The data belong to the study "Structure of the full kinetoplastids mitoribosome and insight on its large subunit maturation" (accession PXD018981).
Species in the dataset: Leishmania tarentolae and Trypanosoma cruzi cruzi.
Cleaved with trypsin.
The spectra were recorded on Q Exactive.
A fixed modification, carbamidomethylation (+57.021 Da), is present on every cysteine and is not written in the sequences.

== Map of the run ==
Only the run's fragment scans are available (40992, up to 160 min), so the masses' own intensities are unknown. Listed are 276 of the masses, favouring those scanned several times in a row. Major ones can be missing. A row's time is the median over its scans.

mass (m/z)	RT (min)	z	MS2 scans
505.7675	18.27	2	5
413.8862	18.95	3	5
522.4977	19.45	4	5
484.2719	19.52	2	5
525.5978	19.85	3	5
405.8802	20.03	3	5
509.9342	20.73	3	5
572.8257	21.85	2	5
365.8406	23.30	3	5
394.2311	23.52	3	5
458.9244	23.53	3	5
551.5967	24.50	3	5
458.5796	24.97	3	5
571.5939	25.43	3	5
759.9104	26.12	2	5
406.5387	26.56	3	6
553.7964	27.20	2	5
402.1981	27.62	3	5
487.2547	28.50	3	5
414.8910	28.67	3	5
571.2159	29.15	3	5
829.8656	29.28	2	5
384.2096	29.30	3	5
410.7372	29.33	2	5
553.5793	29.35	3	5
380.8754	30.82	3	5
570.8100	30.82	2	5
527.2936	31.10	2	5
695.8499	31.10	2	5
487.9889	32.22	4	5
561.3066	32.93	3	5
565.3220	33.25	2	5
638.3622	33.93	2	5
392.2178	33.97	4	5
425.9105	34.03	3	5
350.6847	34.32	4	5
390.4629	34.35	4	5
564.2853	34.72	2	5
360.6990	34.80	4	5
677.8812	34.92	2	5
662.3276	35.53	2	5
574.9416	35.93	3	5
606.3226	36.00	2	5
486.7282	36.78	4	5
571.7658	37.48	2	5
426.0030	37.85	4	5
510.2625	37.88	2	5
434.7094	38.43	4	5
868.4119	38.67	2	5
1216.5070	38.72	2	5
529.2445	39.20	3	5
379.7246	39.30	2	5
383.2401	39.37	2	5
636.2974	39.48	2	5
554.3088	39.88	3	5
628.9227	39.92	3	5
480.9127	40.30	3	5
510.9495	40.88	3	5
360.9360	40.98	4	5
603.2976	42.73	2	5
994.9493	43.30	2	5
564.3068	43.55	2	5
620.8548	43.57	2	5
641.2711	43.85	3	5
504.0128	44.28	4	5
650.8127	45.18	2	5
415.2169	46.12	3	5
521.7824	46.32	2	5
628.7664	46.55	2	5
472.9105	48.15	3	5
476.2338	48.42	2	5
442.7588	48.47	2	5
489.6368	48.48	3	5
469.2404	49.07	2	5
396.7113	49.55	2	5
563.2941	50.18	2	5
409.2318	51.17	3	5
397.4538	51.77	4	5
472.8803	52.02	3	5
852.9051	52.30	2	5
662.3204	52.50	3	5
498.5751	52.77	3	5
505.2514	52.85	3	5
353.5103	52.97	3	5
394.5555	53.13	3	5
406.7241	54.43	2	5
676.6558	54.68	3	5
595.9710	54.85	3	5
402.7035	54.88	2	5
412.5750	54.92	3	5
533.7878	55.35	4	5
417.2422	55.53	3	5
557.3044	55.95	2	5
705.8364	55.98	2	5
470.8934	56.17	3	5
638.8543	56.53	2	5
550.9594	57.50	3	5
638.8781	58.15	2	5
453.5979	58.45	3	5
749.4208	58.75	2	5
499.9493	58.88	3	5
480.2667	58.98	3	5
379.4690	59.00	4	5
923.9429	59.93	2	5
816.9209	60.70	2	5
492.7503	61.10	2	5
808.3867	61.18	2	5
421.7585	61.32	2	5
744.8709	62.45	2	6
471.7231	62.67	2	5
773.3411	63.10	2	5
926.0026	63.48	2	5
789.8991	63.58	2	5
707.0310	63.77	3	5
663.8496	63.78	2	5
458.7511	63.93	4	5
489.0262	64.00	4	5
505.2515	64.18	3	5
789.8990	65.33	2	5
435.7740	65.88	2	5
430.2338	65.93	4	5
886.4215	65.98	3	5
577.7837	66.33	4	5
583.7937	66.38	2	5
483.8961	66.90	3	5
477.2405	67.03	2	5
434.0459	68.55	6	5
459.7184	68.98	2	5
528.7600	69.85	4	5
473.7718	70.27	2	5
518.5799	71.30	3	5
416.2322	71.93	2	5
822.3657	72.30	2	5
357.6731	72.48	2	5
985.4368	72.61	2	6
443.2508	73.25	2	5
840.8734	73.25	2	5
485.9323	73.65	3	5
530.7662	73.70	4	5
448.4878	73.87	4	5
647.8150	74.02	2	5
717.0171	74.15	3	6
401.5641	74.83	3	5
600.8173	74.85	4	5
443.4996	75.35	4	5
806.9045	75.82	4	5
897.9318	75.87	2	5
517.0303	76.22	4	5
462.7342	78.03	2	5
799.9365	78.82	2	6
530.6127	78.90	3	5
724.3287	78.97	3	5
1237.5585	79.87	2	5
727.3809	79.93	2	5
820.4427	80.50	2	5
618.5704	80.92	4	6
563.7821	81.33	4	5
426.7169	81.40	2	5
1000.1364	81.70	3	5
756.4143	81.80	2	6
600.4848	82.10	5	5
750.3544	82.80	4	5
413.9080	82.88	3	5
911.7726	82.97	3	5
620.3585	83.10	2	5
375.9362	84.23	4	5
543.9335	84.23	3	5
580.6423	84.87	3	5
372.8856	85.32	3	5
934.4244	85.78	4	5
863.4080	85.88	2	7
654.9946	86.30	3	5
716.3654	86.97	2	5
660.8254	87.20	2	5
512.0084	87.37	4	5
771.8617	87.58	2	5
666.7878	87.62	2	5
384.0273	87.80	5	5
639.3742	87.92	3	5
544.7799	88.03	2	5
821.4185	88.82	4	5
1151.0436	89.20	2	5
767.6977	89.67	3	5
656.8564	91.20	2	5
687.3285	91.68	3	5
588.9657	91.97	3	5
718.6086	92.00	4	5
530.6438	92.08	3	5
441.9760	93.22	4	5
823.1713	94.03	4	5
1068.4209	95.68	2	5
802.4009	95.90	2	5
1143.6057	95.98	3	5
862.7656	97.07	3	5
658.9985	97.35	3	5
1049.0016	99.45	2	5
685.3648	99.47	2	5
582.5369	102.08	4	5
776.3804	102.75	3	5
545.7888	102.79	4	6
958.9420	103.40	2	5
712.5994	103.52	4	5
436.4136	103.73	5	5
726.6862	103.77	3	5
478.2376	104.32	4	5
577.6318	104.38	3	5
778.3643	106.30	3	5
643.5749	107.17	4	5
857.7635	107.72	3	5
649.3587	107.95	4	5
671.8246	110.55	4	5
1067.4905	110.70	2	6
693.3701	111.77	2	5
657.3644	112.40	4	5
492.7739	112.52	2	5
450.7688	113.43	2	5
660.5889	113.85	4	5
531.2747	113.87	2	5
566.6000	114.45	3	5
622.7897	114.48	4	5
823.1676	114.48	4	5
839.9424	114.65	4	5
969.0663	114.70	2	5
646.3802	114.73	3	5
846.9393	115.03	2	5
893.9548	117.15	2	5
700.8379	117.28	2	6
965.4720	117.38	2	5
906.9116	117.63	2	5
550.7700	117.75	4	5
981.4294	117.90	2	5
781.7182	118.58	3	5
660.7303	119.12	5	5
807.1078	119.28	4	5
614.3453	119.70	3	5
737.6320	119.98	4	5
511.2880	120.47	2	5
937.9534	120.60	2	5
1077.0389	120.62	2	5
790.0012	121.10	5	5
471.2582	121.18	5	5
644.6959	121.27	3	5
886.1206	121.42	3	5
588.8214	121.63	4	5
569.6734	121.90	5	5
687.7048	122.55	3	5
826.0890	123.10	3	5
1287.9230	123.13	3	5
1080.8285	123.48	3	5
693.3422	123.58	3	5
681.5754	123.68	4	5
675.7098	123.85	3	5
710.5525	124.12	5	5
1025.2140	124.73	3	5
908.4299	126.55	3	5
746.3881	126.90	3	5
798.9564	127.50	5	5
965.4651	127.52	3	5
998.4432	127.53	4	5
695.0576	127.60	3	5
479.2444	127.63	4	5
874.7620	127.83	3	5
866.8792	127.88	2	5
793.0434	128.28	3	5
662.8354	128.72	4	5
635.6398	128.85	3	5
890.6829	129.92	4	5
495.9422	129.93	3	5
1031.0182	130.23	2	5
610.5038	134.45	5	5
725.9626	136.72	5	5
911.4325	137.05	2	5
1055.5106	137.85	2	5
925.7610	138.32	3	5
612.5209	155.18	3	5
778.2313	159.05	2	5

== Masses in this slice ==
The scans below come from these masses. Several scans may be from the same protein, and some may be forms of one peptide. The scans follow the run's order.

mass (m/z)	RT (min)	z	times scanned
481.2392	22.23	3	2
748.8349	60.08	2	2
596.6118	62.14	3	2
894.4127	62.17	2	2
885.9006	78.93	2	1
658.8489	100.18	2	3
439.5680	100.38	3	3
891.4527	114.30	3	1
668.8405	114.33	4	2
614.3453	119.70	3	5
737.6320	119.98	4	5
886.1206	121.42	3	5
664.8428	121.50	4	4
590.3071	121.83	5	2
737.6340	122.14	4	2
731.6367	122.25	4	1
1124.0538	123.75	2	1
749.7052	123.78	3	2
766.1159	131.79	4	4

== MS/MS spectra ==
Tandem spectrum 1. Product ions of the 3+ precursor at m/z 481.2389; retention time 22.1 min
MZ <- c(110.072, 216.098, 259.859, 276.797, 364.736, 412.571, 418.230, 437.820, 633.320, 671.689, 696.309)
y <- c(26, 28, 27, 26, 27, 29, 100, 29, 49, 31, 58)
Ion assignments:
- 418.230: y4
- 633.320: y6 +TN
- 696.309: b7
- 216.098: int. TN
- 110.072: imm H
Candidate: STAHGNQLTNPSSK 0.60
Source protein: Uncharacterized protein (LtaPh_1612200, A0A640KCQ4), if the peptide is right

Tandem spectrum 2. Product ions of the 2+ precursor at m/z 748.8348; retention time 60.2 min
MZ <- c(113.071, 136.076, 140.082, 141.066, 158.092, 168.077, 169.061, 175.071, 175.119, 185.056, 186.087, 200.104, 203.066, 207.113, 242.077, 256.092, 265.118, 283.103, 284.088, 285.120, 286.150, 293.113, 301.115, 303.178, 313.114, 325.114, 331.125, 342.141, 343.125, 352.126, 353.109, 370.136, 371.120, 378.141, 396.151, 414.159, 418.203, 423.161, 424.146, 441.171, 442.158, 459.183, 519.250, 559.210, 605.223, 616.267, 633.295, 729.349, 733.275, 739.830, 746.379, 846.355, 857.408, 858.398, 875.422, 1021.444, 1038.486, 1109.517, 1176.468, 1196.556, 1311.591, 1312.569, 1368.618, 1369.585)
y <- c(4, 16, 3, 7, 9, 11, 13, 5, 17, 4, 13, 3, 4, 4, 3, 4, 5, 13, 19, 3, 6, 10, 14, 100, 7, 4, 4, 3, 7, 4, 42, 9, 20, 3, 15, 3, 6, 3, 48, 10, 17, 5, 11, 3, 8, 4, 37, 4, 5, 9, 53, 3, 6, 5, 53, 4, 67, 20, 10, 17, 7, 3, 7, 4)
Ion assignments:
- 175.119: y1 +R
- 303.178: y2 +Q
- 418.203: y3 +D
- 519.250: y4 +T
- 633.295: y5 +N
- 746.379: y6 +L
- 875.422: y7 +E
- 1038.486: y8 +Y
- 1109.517: y9 +A
- 1196.556: y10 +S
- 1311.591: y11 +D
- 186.087: b2 +QG
- 301.115: b3 +D
- 459.183: b5 +SA
- 286.150: y2-NH3
- 616.267: y5-NH3
- 729.349: y6-NH3
- 857.408: y7-H2O
- 858.398: y7-NH3
- 168.077: b2-H2O
- 169.061: b2-NH3
- 283.103: b3-H2O
- 284.088: b3-NH3
- 370.136: b4-H2O
- 371.120: b4-NH3
- 441.171: b5-H2O
- 442.158: b5-NH3
- 605.223: b6-NH3
- 733.275: b7-H2O
- 846.355: b8-H2O
- 158.092: a2
- 739.830: precursor-H2O++
- 175.071: int. DS-CO
- 185.056: int. DS-H2O
- 203.066: int. DS
- 265.118: int. YE-CO
- 293.113: int. YE
- 313.114: int. NTD-H2O
- 331.125: int. NTD
- 136.076: imm Y
Candidate: QGDSAYELNTDQR 0.99
Source protein: Uncharacterized protein (LtaPh_1612200, A0A640KCQ4)

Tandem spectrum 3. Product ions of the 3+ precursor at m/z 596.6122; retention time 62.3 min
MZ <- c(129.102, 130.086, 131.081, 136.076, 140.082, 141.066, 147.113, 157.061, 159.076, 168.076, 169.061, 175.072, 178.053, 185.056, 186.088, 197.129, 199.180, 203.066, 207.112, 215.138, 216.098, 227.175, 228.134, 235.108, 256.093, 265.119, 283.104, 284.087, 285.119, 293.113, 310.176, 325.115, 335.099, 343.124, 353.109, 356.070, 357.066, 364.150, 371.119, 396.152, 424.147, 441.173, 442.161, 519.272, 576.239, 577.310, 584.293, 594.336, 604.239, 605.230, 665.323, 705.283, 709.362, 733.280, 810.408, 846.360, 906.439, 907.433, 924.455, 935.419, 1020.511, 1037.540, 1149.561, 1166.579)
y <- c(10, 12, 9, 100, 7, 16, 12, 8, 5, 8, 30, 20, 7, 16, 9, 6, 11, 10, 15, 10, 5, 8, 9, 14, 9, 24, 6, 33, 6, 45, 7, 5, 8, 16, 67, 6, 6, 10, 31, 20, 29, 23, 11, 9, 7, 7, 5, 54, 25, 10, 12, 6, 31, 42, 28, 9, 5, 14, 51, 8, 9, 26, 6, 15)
Compared with scan 2, the neutral mass is about 291.16 Da heavier. Recurring here: that scan's b2. Moved by the same mass: scan 2's y2 to 594.336 (y4 here), y3 to 709.362 (y5 here), y4 to 810.408 (y6 here), y5 to 924.455 (y7 here), y6 to 1037.540 (y8 here).
Ion assignments:
- 147.113: y1 +K
- 310.176: y2 +Y
- 594.336: y4 +QR
- 709.362: y5 +D
- 810.408: y6 +T
- 924.455: y7 +N
- 1037.540: y8 +L
- 519.272: y8++
- 1166.579: y9 +E
- 665.323: y10++ +Y
- 186.088: b2 +QG
- 129.102: y1-H2O
- 130.086: y1-NH3
- 577.310: y4-NH3
- 906.439: y7-H2O
- 907.433: y7-NH3
- 1020.511: y8-NH3
- 1149.561: y9-NH3
- 168.076: b2-H2O
- 169.061: b2-NH3
- 283.104: b3-H2O
- 284.087: b3-NH3
- 371.119: b4-NH3
- 441.173: b5-H2O
- 442.161: b5-NH3
- 604.239: b6-H2O
- 733.280: b7-H2O
- 846.360: b8-H2O
- 131.081: int. SA-CO
- 141.066: int. SA-H2O
- 159.076: int. SA
- 175.072: int. DS-CO
- 185.056: int. DS-H2O
- 203.066: int. DS
- 207.112: int. AY-CO
- 216.098: int. NT
- 228.134: int. LN
- 235.108: int. AY
- 265.119: int. YE-CO
- 293.113: int. YE
- 364.150: int. AYE
- 136.076: imm Y
Candidate: QGDSAYELNTDQRYK 0.99
Source protein: Uncharacterized protein (LtaPh_1612200, A0A640KCQ4)

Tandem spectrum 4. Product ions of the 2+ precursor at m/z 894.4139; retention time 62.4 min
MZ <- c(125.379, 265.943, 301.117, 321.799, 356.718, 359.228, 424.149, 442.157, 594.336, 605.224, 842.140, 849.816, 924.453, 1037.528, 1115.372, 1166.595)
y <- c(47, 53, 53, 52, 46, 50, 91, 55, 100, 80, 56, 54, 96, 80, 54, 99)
Same neutral mass as scan 3, in a different charge state and at about the same time. The peaks in common include that scan's y4, y7, y8 and y9.
Ion assignments:
- 594.336: y4
- 924.453: y7 +NTD
- 1037.528: y8 +L
- 1166.595: y9 +E
- 301.117: b3 +QGD
- 442.157: b5-NH3
- 605.224: b6-NH3
Candidate: QGDSAYELNTDQRYK 0.90
Source protein: Uncharacterized protein (LtaPh_1612200, A0A640KCQ4)

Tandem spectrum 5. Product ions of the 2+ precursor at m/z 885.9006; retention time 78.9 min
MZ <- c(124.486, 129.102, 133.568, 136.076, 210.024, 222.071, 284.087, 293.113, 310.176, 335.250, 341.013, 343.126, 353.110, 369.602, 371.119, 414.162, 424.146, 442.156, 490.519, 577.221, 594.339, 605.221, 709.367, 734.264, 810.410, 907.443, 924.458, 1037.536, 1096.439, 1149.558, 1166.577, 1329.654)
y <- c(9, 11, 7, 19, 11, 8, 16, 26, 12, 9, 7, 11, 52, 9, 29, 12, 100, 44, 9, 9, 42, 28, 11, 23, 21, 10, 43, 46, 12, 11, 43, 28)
Relative to scan 4, the neutral mass is about 17.03 Da lighter. Shared peaks include scan 4's y4, y7, y8 and y9. Moved by the same mass: scan 4's b3 to 284.087.
Ion assignments:
- 310.176: y2 +YK
- 594.339: y4 +QR
- 709.367: y5 +D
- 810.410: y6 +T
- 924.458: y7 +N
- 1037.536: y8 +L
- 1166.577: y9 +E
- 1329.654: y10 +Y
- 284.087: b3 +[Gln->pyro-Glu]-QGD
- 371.119: b4 +S
- 442.156: b5 +A
- 605.221: b6 +Y
- 734.264: b7 +E
- 129.102: y1-H2O
- 1149.558: y9-NH3
- 353.110: b4-H2O
- 424.146: b5-H2O
- 343.126: a4
- 414.162: a5
- 293.113: int. YE
- 136.076: imm Y
Candidate: [Gln->pyro-Glu]-QGDSAYELNTDQRYK 0.99
Source protein: Uncharacterized protein (LtaPh_1612200, A0A640KCQ4)

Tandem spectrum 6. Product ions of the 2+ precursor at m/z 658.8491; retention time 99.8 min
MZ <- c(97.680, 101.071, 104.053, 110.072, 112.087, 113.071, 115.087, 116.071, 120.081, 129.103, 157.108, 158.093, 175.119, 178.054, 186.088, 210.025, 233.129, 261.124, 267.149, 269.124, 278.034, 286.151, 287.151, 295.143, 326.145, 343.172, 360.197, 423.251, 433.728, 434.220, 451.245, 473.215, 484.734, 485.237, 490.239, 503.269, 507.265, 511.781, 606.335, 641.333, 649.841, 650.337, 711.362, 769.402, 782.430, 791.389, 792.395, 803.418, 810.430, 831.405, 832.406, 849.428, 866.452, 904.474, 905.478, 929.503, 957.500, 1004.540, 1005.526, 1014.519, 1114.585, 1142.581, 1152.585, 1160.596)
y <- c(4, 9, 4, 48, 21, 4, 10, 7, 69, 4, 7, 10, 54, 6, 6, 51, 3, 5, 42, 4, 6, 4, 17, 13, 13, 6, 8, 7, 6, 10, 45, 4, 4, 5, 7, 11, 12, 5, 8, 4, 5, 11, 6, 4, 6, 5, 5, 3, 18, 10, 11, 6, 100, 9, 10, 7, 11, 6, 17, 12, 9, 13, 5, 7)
Ion assignments:
- 175.119: y1 +R
- 360.197: y3 +GQ
- 507.265: y4 +F
- 606.335: y5 +V
- 769.402: y6 +Y
- 866.452: y7 +P
- 433.728: y7++
- 511.781: y8++ +R
- 295.143: b2 +FF
- 451.245: b3 +R
- 711.362: b5 +PY
- 810.430: b6 +V
- 957.500: b7 +F
- 1014.519: b8 +G
- 1142.581: b9 +Q
- 157.108: y1-H2O
- 158.093: y1-NH3
- 286.151: y2-NH3
- 343.172: y3-NH3
- 490.239: y4-NH3
- 849.428: y7-NH3
- 1005.526: y8-NH3
- 503.269: y8-NH3++
- 1152.585: y9-NH3
- 434.220: b3-NH3
- 267.149: a2
- 423.251: a3
- 782.430: a6
- 929.503: a7
- 1114.585: a9
- 649.841: precursor-H2O++
- 650.337: precursor-NH3++
- 186.088: int. GQ
- 233.129: int. PY-CO
- 261.124: int. PY
- 101.071: imm Q
- 112.087: imm R-NH3
- 120.081: imm F
Candidate: FFRPYVFGQR 0.99
Source protein: Uncharacterized protein (LtaPh_1612200, A0A640KCQ4)

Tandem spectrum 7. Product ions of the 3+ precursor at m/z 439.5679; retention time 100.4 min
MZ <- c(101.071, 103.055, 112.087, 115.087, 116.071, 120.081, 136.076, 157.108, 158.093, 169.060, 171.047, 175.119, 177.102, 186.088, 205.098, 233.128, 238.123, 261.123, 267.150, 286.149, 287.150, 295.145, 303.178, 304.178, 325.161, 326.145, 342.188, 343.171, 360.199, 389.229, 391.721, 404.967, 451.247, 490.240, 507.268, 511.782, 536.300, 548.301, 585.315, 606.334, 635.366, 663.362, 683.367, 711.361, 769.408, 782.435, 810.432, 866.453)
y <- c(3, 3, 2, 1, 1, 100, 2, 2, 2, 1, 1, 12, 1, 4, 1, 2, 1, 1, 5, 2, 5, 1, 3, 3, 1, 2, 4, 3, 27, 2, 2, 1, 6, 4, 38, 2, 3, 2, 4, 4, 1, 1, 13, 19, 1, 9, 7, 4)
Same neutral mass as scan 6, at another charge. The peaks in common include scan 6's b6, y1, y3, y4, y5, y6, y7 and y8++.
Ion assignments:
- 175.119: y1 +R
- 303.178: y2 +Q
- 360.199: y3 +G
- 507.268: y4 +F
- 606.334: y5 +V
- 769.408: y6 +Y
- 866.453: y7 +P
- 511.782: y8++ +R
- 585.315: y9++ +F
- 295.145: b2 +FF
- 451.247: b3 +R
- 548.301: b4 +P
- 711.361: b5 +Y
- 810.432: b6 +V
- 157.108: y1-H2O
- 158.093: y1-NH3
- 286.149: y2-NH3
- 342.188: y3-H2O
- 343.171: y3-NH3
- 490.240: y4-NH3
- 267.150: a2
- 683.367: a5
- 782.435: a6
- 177.102: int. FG-CO
- 186.088: int. GQ
- 205.098: int. FG
- 233.128: int. PY-CO
- 261.123: int. PY
- 304.178: int. FR
- 101.071: imm Q
- 112.087: imm R-NH3
- 120.081: imm F
- 136.076: imm Y
Candidate: FFRPYVFGQR 0.99
Source protein: Uncharacterized protein (LtaPh_1612200, A0A640KCQ4)

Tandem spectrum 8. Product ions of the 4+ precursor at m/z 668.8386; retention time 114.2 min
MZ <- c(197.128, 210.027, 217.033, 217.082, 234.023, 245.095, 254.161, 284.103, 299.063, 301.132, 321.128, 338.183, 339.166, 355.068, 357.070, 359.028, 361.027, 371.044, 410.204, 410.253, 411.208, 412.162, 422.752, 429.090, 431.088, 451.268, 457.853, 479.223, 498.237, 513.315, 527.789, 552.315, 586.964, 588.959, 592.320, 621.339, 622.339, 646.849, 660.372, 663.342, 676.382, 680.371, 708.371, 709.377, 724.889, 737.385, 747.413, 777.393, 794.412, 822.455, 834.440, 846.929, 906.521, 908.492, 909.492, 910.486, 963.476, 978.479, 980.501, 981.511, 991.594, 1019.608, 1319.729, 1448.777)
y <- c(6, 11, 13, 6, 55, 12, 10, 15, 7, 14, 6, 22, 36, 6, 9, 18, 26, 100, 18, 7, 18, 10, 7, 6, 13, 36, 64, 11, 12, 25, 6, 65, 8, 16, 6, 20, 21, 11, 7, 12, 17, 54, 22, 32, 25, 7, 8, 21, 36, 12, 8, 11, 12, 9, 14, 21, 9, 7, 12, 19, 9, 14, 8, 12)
Ion assignments:
- 338.183: y2 +YR
- 451.268: y3 +L
- 552.315: y4 +T
- 680.371: y5 +Q
- 794.412: y6 +N
- 980.501: y7 +W
- 410.253: b4
- 906.521: b9
- 1019.608: b10 +L
- 1319.729: b12 +HY
- 660.372: b12++
- 1448.777: b13 +E
- 724.889: b13++
- 846.929: b15++ +PM[Oxidation]
- 663.342: y5-NH3
- 777.393: y6-NH3
- 963.476: y7-NH3
Candidate: GVPRPAITNLHYEPM[Oxidation]WNQTLYR 0.99
Source protein: Uncharacterized protein (LtaPh_1612200, A0A640KCQ4)

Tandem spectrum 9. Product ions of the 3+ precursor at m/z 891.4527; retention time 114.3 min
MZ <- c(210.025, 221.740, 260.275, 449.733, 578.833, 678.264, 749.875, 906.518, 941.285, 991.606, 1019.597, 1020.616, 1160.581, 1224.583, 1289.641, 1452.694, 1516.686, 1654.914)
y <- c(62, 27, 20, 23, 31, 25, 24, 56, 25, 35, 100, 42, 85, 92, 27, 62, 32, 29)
Ion assignments:
- 1224.583: y9
- 1516.686: y11 +YE
- 906.518: b9
- 1019.597: b10 +L
- 578.833: b11++ +H
- 1160.581: y9-CH4SO
- 1452.694: y11-CH4SO
- 991.606: a10
Candidate: GVPRPAITNLHYEPM[Oxidation]WNQTLYR 0.60
Source protein: Uncharacterized protein (LtaPh_1612200, A0A640KCQ4), if the peptide is right

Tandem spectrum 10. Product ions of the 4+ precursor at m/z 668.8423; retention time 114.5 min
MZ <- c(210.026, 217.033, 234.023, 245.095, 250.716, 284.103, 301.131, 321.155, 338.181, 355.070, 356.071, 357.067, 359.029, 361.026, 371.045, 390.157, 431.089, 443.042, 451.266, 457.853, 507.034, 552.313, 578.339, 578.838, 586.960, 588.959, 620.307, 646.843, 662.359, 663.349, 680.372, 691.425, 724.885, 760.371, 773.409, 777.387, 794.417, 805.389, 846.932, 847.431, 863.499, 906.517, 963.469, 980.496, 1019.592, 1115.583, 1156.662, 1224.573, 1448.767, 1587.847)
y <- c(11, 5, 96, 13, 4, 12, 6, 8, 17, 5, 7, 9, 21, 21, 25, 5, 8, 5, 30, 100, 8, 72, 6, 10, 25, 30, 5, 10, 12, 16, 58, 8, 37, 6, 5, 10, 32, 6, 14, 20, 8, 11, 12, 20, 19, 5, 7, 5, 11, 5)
The same precursor as scan 8 and at about the same time. Shared peaks include that scan's b13++, b15++, y2, y3, y4, y5, y6 and y7.
Ion assignments:
- 338.181: y2 +YR
- 451.266: y3 +L
- 552.313: y4 +T
- 680.372: y5 +Q
- 794.417: y6 +N
- 980.496: y7 +W
- 1224.573: y9 +PM[Oxidation]
- 578.339: b6
- 691.425: b7 +I
- 906.517: b9 +TN
- 1019.592: b10 +L
- 1156.662: b11 +H
- 578.838: b11++
- 1448.767: b13 +YE
- 724.885: b13++
- 773.409: b14++ +P
- 846.932: b15++ +M[Oxidation]
- 321.155: y2-NH3
- 662.359: y5-H2O
- 663.349: y5-NH3
- 777.387: y6-NH3
- 963.469: y7-NH3
- 245.095: int. PM[Oxidation]
- 301.131: int. HY
- 847.431: b15++ isotope
Candidate: GVPRPAITNLHYEPM[Oxidation]WNQTLYR 0.99
Source protein: Uncharacterized protein (LtaPh_1612200, A0A640KCQ4)

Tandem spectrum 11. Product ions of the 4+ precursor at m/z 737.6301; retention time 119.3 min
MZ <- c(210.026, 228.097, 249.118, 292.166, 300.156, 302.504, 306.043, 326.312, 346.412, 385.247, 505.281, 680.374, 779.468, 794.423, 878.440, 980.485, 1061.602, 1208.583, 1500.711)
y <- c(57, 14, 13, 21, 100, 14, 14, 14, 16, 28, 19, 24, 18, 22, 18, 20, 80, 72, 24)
Relative to scan 10, this peptide measures about 275.15 Da heavier. Recurring here: that scan's y5, y6 and y7.
Ion assignments:
- 680.374: y5
- 794.423: y6 +N
- 980.485: y7 +W
- 1208.583: y9 +PM
- 1500.711: y11 +YE
- 292.166: b2 +YK
Candidate: YKGVPRPAITNLHYEPMWNQTLYR 0.90
Source protein: Uncharacterized protein (LtaPh_1612200, A0A640KCQ4)

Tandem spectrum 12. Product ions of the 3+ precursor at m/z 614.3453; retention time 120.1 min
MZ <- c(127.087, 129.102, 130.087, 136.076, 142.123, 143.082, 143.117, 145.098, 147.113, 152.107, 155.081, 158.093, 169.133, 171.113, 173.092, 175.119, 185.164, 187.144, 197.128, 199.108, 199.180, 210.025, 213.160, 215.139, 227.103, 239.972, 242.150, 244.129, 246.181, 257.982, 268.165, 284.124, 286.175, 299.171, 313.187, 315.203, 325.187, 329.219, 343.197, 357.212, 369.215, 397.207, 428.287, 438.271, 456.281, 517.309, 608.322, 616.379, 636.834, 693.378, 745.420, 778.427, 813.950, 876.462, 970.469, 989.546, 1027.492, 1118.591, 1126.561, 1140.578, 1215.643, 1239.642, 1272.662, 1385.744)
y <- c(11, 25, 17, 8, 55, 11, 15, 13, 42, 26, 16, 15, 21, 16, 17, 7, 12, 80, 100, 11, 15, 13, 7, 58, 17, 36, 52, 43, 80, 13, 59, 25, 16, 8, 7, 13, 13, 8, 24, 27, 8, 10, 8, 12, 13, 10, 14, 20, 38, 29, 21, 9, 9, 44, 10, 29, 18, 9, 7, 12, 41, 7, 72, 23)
Ion assignments:
- 147.113: y1 +K
- 246.181: y2 +V
- 517.309: y4 +RD
- 616.379: y5 +V
- 745.420: y6 +E
- 876.462: y7 +M
- 989.546: y8 +L
- 1118.591: y9 +E
- 1215.643: y10 +P
- 608.322: y10++
- 1272.662: y11 +G
- 636.834: y11++
- 1385.744: y12 +L
- 693.378: y12++
- 778.427: y14++ +AV
- 813.950: y15++ +A
- 215.139: b2 +LT
- 286.175: b3 +A
- 357.212: b4 +A
- 456.281: b5 +V
- 129.102: y1-H2O
- 130.087: y1-NH3
- 343.197: y3-H2O
- 197.128: b2-H2O
- 268.165: b3-H2O
- 438.271: b5-H2O
- 187.144: a2
- 329.219: a4
- 428.287: a5
- 127.087: int. GP-CO
- 143.082: int. AA
- 143.117: int. AV-CO
- 145.098: int. TA-CO
- 155.081: int. GP
- 171.113: int. AV
- 173.092: int. TA
- 185.164: int. VL-CO
- 199.108: int. PE-CO
- 213.160: int. VL
- 227.103: int. PE
- 242.150: int. AAV
- 244.129: int. TAA
- 284.124: int. GPE
- 397.207: int. LGPE
Candidate: LTAAVLGPELMEVRDVK 0.99
Source protein: Uncharacterized protein (LtaPh_1612200, A0A640KCQ4)

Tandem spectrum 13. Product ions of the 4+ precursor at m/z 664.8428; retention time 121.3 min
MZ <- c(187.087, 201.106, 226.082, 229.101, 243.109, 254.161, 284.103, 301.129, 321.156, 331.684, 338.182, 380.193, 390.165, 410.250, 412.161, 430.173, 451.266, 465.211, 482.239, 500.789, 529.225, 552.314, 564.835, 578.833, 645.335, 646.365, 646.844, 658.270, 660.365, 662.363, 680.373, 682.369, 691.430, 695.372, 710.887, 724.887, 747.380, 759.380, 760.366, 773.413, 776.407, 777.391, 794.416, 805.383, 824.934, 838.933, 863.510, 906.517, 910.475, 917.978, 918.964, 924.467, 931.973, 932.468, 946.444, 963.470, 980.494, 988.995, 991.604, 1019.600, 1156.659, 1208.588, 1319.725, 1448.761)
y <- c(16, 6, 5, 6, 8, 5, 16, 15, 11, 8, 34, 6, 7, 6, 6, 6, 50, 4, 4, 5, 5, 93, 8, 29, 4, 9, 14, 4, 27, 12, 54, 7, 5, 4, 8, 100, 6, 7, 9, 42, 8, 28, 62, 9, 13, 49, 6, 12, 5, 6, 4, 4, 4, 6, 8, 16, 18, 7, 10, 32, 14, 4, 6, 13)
Compared with scan 8, this peptide measures about 15.98 Da lighter. The peaks in common include scan 8's b13, b13++, y2, y3, y4, y5, y6 and y7. Shifted by that mass, divided by the ion's charge: scan 8's b15++ to 838.933.
Ion assignments:
- 338.182: y2 +YR
- 451.266: y3 +L
- 552.314: y4 +T
- 680.373: y5 +Q
- 794.416: y6 +N
- 980.494: y7 +W
- 1208.588: y9 +PM
- 410.250: b4
- 691.430: b7 +PAI
- 906.517: b9 +TN
- 1019.600: b10 +L
- 1156.659: b11 +H
- 578.833: b11++
- 1319.725: b12 +Y
- 660.365: b12++
- 1448.761: b13 +E
- 724.887: b13++
- 773.413: b14++ +P
- 838.933: b15++ +M
- 931.973: b16++ +W
- 988.995: b17++ +N
- 321.156: y2-NH3
- 662.363: y5-H2O
- 331.684: y5-H2O++
- 776.407: y6-H2O
- 777.391: y6-NH3
- 963.470: y7-NH3
- 482.239: y7-NH3++
- 991.604: a10
- 201.106: int. PM-CO
- 229.101: int. PM
- 243.109: int. NQ
- 254.161: int. PR
- 301.129: int. HY
- 390.165: int. YEP
- 412.161: int. HYE-H2O
- 430.173: int. HYE
- 529.225: int. PMWN
- 932.468: b16++ isotope
Candidate: GVPRPAITNLHYEPMWNQTLYR 0.99
Source protein: Uncharacterized protein (LtaPh_1612200, A0A640KCQ4)

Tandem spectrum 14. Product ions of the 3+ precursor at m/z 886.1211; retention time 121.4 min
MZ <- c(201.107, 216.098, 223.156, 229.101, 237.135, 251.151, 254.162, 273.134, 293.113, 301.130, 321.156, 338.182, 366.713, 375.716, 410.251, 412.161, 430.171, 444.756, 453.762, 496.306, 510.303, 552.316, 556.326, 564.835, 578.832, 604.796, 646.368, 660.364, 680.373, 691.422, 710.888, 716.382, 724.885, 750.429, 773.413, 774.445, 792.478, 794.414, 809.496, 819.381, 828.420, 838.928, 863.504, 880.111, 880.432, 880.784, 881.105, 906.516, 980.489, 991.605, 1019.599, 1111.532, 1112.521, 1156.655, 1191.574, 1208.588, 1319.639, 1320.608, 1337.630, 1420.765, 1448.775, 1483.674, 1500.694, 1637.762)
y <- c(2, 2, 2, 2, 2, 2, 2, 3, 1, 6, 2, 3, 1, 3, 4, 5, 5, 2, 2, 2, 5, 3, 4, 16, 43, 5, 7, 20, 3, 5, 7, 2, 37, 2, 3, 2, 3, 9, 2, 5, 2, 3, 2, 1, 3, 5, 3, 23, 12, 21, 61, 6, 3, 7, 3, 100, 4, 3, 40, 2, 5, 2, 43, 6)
Same neutral mass as scan 13, in a different charge state and at about the same time. Recurring here: that scan's b14++, b15++, y2, y4, y5, y6, y7 and y9.
Ion assignments:
- 338.182: y2 +YR
- 552.316: y4 +TL
- 680.373: y5 +Q
- 794.414: y6 +N
- 980.489: y7 +W
- 1111.532: y8 +M
- 1208.588: y9 +P
- 604.796: y9++
- 1337.630: y10 +E
- 1500.694: y11 +Y
- 1637.762: y12 +H
- 819.381: y12++
- 410.251: b4
- 691.422: b7 +PAI
- 792.478: b8 +T
- 906.516: b9 +N
- 453.762: b9++
- 1019.599: b10 +L
- 510.303: b10++
- 1156.655: b11 +H
- 578.832: b11++
- 660.364: b12++ +Y
- 1448.775: b13 +E
- 724.885: b13++
- 773.413: b14++ +P
- 838.928: b15++ +M
- 321.156: y2-NH3
- 1320.608: y10-NH3
- 1483.674: y11-NH3
- 444.756: b9-H2O++
- 991.605: a10
- 1420.765: a13
- 880.111: precursor-H2O+++
- 201.107: int. PM-CO
- 216.098: int. TN
- 223.156: int. LH-CO
- 229.101: int. PM
- 251.151: int. LH
- 254.162: int. PR
- 273.134: int. HY-CO
- 293.113: int. YE
- 301.130: int. HY
- 412.161: int. HYE-H2O
- 430.171: int. HYE
Candidate: GVPRPAITNLHYEPMWNQTLYR 0.99
Source protein: Uncharacterized protein (LtaPh_1612200, A0A640KCQ4)

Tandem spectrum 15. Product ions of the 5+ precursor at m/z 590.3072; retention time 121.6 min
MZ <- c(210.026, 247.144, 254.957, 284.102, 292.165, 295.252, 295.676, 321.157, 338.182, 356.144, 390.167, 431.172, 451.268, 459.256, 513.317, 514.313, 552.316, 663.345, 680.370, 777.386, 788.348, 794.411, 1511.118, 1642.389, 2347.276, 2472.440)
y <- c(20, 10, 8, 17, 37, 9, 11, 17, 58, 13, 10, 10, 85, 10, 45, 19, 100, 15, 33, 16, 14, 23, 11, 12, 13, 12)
The same neutral mass as scan 11, in a different charge state, but 2 min later. Shared peaks include scan 11's b2, y5 and y6.
Ion assignments:
- 338.182: y2 +YR
- 451.268: y3 +L
- 552.316: y4 +T
- 680.370: y5 +Q
- 794.411: y6 +N
- 292.165: b2 +YK
- 321.157: y2-NH3
- 663.345: y5-NH3
- 777.386: y6-NH3
- 390.167: int. YEP
Candidate: YKGVPRPAITNLHYEPMWNQTLYR 0.90
Source protein: Uncharacterized protein (LtaPh_1612200, A0A640KCQ4)

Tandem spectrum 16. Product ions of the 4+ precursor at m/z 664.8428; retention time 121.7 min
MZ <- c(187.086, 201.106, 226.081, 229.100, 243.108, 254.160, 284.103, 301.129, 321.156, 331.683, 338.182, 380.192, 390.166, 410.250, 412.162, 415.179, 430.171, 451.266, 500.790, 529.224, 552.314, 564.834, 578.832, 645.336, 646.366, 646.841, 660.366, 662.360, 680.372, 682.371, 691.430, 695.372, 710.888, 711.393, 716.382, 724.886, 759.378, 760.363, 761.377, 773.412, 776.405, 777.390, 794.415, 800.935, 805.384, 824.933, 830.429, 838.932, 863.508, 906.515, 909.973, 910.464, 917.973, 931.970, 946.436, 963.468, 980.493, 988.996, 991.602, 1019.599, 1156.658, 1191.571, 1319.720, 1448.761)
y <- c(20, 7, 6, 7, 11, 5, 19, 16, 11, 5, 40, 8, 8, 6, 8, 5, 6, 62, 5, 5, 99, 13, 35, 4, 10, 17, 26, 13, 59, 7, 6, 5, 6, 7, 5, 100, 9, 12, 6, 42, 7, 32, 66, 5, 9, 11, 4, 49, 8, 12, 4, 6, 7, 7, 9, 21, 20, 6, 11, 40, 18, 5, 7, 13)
Same precursor as scan 13 and at about the same time. Recurring here: scan 13's b16++, b17++, y2, y3, y4, y5, y6 and y7.
Ion assignments:
- 338.182: y2 +YR
- 451.266: y3 +L
- 552.314: y4 +T
- 680.372: y5 +Q
- 794.415: y6 +N
- 980.493: y7 +W
- 410.250: b4
- 691.430: b7 +PAI
- 906.515: b9 +TN
- 1019.599: b10 +L
- 1156.658: b11 +H
- 578.832: b11++
- 1319.720: b12 +Y
- 660.366: b12++
- 1448.761: b13 +E
- 724.886: b13++
- 773.412: b14++ +P
- 838.932: b15++ +M
- 931.970: b16++ +W
- 988.996: b17++ +N
- 321.156: y2-NH3
- 662.360: y5-H2O
- 331.683: y5-H2O++
- 776.405: y6-H2O
- 777.390: y6-NH3
- 963.468: y7-NH3
- 1191.571: y9-NH3
- 991.602: a10
- 201.106: int. PM-CO
- 229.100: int. PM
- 243.108: int. NQ
- 254.160: int. PR
- 301.129: int. HY
- 390.166: int. YEP
- 412.162: int. HYE-H2O
- 415.179: int. PMW
- 430.171: int. HYE
- 529.224: int. PMWN
Candidate: GVPRPAITNLHYEPMWNQTLYR 0.99
Source protein: Uncharacterized protein (LtaPh_1612200, A0A640KCQ4)

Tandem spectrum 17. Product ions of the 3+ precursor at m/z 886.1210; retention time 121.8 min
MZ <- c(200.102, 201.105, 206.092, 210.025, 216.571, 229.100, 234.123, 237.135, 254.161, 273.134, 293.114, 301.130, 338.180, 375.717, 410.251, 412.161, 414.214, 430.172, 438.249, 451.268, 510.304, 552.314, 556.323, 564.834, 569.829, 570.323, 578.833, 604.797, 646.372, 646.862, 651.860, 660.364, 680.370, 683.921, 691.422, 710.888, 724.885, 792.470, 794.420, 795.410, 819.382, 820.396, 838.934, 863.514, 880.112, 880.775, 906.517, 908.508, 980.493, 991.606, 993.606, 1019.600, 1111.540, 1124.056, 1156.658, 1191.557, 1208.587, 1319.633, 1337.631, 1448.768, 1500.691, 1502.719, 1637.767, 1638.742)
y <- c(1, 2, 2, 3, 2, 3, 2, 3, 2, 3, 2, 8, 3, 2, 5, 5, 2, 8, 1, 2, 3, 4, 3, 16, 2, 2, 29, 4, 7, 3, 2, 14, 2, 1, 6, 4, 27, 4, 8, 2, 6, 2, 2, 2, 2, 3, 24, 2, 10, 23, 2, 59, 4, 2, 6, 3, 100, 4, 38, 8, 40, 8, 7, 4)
Same precursor as scan 14 and at about the same time. Shared peaks include that scan's y7, y8, y9, y9++, y10, y11, y12 and y12++.
Ion assignments:
- 338.180: y2 +YR
- 451.268: y3 +L
- 552.314: y4 +T
- 680.370: y5 +Q
- 794.420: y6 +N
- 980.493: y7 +W
- 1111.540: y8 +M
- 1208.587: y9 +P
- 604.797: y9++
- 1337.631: y10 +E
- 1500.691: y11 +Y
- 1637.767: y12 +H
- 819.382: y12++
- 1124.056: y18++
- 410.251: b4
- 691.422: b7 +PAI
- 792.470: b8 +T
- 906.517: b9 +N
- 1019.600: b10 +L
- 510.304: b10++
- 1156.658: b11 +H
- 578.833: b11++
- 660.364: b12++ +Y
- 1448.768: b13 +E
- 724.885: b13++
- 838.934: b15++ +PM
- 1191.557: y9-NH3
- 1319.633: y10-H2O
- 569.829: b11-H2O++
- 570.323: b11-NH3++
- 991.606: a10
- 880.112: precursor-H2O+++
- 201.105: int. PM-CO
- 229.100: int. PM
- 254.161: int. PR
- 273.134: int. HY-CO
- 293.114: int. YE
- 301.130: int. HY
- 412.161: int. HYE-H2O
- 414.214: int. LHY
- 430.172: int. HYE
Candidate: GVPRPAITNLHYEPMWNQTLYR 0.99
Source protein: Uncharacterized protein (LtaPh_1612200, A0A640KCQ4)

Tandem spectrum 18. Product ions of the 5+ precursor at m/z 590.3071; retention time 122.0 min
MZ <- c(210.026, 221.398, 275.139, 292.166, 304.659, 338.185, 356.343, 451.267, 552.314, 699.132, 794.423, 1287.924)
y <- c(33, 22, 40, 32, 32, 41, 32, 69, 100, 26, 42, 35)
The same precursor as scan 15 and at about the same time. The peaks in common include scan 15's b2, y2, y3, y4 and y6.
Ion assignments:
- 338.185: y2 +YR
- 451.267: y3 +L
- 552.314: y4 +T
- 794.423: y6 +NQ
- 292.166: b2 +YK
- 275.139: b2-NH3
Candidate: YKGVPRPAITNLHYEPMWNQTLYR 0.60
Source protein: Uncharacterized protein (LtaPh_1612200, A0A640KCQ4), if the peptide is right

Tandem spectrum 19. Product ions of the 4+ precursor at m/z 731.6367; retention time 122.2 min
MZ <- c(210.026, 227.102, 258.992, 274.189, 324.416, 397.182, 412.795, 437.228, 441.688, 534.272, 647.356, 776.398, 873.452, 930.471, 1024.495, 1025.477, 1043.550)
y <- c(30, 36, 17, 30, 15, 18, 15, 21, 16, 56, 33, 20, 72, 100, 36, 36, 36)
Ion assignments:
- 274.189: y2 +VR
- 534.272: y4 +ME
- 647.356: y5 +L
- 776.398: y6 +E
- 873.452: y7 +P
- 437.228: y7++
- 930.471: y8 +G
- 1043.550: y9 +L
- 397.182: b4
- 1024.495: b10
- 227.102: int. PE
Candidate: STAHGNQLTNPSSKLTAAVLGPELMEVR isolated at M+2 0.90
Source protein: Uncharacterized protein (LtaPh_1612200, A0A640KCQ4)

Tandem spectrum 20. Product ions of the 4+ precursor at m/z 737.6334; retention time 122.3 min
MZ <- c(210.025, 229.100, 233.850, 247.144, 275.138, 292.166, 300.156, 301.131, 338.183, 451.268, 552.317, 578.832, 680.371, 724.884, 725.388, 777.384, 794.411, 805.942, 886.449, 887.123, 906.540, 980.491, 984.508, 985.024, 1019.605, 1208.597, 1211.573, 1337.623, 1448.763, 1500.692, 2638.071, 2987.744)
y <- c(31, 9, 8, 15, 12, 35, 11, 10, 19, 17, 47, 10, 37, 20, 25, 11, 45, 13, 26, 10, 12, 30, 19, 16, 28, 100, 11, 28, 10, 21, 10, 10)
The same neutral mass as scan 15, at another charge. Shared peaks include scan 15's b2, y2, y3, y4, y5 and y6.
Ion assignments:
- 338.183: y2 +YR
- 451.268: y3 +L
- 552.317: y4 +T
- 680.371: y5 +Q
- 794.411: y6 +N
- 980.491: y7 +W
- 1208.597: y9 +PM
- 1337.623: y10 +E
- 1500.692: y11 +Y
- 292.166: b2 +YK
- 805.942: b14++
- 984.508: b17++ +EPM
- 777.384: y6-NH3
- 275.138: b2-NH3
- 229.100: int. PM
- 301.131: int. HY
Candidate: YKGVPRPAITNLHYEPMWNQTLYR 0.90
Source protein: Uncharacterized protein (LtaPh_1612200, A0A640KCQ4)

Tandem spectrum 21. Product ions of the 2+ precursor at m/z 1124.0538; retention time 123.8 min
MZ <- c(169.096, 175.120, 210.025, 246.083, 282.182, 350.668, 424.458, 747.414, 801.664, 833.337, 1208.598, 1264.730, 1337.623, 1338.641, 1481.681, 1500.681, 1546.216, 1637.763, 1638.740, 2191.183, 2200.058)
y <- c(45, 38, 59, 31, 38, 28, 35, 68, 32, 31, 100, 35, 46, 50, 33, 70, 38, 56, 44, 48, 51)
Against scan 17, this peptide measures about 409.25 Da lighter. Recurring here: that scan's y9, y10, y11 and y12. Moved by the same mass: that scan's b7 to 282.182 (b3 here), b11 to 747.414 (b7 here).
Ion assignments:
- 175.120: y1 +R
- 1208.598: y9
- 1337.623: y10 +E
- 1500.681: y11 +Y
- 1637.763: y12 +H
- 169.096: b2 +PA
- 282.182: b3 +I
- 747.414: b7
Candidate: PAITNLHYEPMWNQTLYR 0.90
Source protein: Uncharacterized protein (LtaPh_1612200, A0A640KCQ4)

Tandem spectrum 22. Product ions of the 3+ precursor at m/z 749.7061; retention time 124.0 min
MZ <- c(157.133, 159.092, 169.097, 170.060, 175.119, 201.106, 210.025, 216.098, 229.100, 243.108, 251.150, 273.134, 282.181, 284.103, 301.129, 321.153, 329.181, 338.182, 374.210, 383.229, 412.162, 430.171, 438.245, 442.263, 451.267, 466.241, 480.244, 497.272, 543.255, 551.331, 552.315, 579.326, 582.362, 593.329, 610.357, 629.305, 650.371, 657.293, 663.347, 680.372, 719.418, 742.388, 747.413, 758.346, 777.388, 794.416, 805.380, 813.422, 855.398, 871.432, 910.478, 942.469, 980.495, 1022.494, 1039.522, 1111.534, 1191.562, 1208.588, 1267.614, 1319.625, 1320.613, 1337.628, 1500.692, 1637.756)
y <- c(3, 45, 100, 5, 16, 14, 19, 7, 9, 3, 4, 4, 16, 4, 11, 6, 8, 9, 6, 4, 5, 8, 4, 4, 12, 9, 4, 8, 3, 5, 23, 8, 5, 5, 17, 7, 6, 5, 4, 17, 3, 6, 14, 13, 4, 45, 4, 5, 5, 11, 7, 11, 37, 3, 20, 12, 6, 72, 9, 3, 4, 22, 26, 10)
The same neutral mass as scan 21, at another charge and at about the same time. Shared peaks include that scan's b2, b3, b7, y1, y9, y10, y11 and y12.
Ion assignments:
- 175.119: y1 +R
- 338.182: y2 +Y
- 451.267: y3 +L
- 552.315: y4 +T
- 680.372: y5 +Q
- 794.416: y6 +N
- 980.495: y7 +W
- 1111.534: y8 +M
- 1208.588: y9 +P
- 1337.628: y10 +E
- 1500.692: y11 +Y
- 1637.756: y12 +H
- 169.097: b2 +PA
- 282.181: b3 +I
- 383.229: b4 +T
- 497.272: b5 +N
- 610.357: b6 +L
- 747.413: b7 +H
- 374.210: b7++
- 910.478: b8 +Y
- 1039.522: b9 +E
- 1267.614: b11 +PM
- 321.153: y2-NH3
- 663.347: y5-NH3
- 777.388: y6-NH3
- 1191.562: y9-NH3
- 1319.625: y10-H2O
- 1320.613: y10-NH3
- 480.244: b5-NH3
- 593.329: b6-NH3
- 1022.494: b9-NH3
- 582.362: a6
- 719.418: a7
- 201.106: int. PM-CO
- 216.098: int. TN
- 229.100: int. PM
- 243.108: int. NQ
- 251.150: int. LH
- 273.134: int. HY-CO
- 301.129: int. HY
- 329.181: int. ITN
- 412.162: int. HYE-H2O
- 430.171: int. HYE
- 442.263: int. ITNL
- 466.241: int. TNLH
- 543.255: int. LHYE
- 159.092: imm W
Candidate: PAITNLHYEPMWNQTLYR 0.99
Source protein: Uncharacterized protein (LtaPh_1612200, A0A640KCQ4)

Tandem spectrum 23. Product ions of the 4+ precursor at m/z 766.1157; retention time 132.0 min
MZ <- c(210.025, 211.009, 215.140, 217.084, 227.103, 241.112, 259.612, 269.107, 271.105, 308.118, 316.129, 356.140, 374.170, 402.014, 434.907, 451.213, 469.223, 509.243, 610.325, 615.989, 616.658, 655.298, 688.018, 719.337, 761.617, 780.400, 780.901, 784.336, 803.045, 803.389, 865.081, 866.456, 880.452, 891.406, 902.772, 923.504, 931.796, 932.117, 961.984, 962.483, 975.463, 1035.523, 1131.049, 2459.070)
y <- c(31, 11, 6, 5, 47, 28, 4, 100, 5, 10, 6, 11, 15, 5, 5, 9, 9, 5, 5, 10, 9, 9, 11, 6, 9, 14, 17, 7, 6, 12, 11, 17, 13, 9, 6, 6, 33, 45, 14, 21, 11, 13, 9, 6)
Ion assignments:
- 866.456: y7
- 615.989: y15+++
- 688.018: y17+++ +TD
- 803.045: y20+++ +ETD
- 865.081: y21+++ +W
- 902.772: y22+++ +L
- 931.796: y23+++ +S
- 975.463: y24+++ +M
- 269.107: b2 +HM
- 356.140: b3 +S
- 469.223: b4 +L
- 655.298: b5 +W
- 784.336: b6 +E
- 1131.049: y19-NH3++
- 451.213: b4-H2O
- 241.112: a2
- 761.617: precursor-H2O++++
- 217.084: int. TD
- 316.129: int. WE
- 374.170: int. ASTN
Candidate: HMSLWETDTDASTNRFFRPYVFGQR 0.90
Source protein: Uncharacterized protein (LtaPh_1612200, A0A640KCQ4)

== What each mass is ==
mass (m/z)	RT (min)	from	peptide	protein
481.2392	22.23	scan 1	STAHGNQLTNPSSK (uncertain)	Uncharacterized protein (A0A640KCQ4), if the peptide is right
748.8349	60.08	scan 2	QGDSAYELNTDQR	Uncharacterized protein (A0A640KCQ4)
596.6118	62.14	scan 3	QGDSAYELNTDQRYK	Uncharacterized protein (A0A640KCQ4)
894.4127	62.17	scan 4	QGDSAYELNTDQRYK	Uncharacterized protein (A0A640KCQ4)
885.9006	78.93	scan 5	[Gln->pyro-Glu]-QGDSAYELNTDQRYK	Uncharacterized protein (A0A640KCQ4)
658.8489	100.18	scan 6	FFRPYVFGQR	Uncharacterized protein (A0A640KCQ4)
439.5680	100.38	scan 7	FFRPYVFGQR	Uncharacterized protein (A0A640KCQ4)
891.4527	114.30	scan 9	GVPRPAITNLHYEPM[Oxidation]WNQTLYR (uncertain)	Uncharacterized protein (A0A640KCQ4), if the peptide is right
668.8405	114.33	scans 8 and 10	GVPRPAITNLHYEPM[Oxidation]WNQTLYR	Uncharacterized protein (A0A640KCQ4)
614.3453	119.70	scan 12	LTAAVLGPELMEVRDVK	Uncharacterized protein (A0A640KCQ4)
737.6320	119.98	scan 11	YKGVPRPAITNLHYEPMWNQTLYR	Uncharacterized protein (A0A640KCQ4)
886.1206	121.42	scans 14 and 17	GVPRPAITNLHYEPMWNQTLYR	Uncharacterized protein (A0A640KCQ4)
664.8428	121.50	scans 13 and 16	GVPRPAITNLHYEPMWNQTLYR	Uncharacterized protein (A0A640KCQ4)
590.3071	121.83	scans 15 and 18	YKGVPRPAITNLHYEPMWNQTLYR	Uncharacterized protein (A0A640KCQ4)
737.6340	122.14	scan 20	YKGVPRPAITNLHYEPMWNQTLYR	Uncharacterized protein (A0A640KCQ4)
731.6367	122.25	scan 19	STAHGNQLTNPSSKLTAAVLGPELMEVR isolated at M+2	Uncharacterized protein (A0A640KCQ4)
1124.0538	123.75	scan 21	PAITNLHYEPMWNQTLYR	Uncharacterized protein (A0A640KCQ4)
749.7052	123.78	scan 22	PAITNLHYEPMWNQTLYR	Uncharacterized protein (A0A640KCQ4)
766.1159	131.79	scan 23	HMSLWETDTDASTNRFFRPYVFGQR	Uncharacterized protein (A0A640KCQ4)

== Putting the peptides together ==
- Scans 2, 3, 4, 5, 6, 7, 8, 10, 11, 12, 13, 14, 15, 16, 17, 19, 20, 21, 22 and 23: 9 peptides of Uncharacterized protein (LtaPh_1612200, A0A640KCQ4). These scans cover residues 108-132 and 153-220 of its 1813 residues. Scans 1, 9 and 18 may belong here too.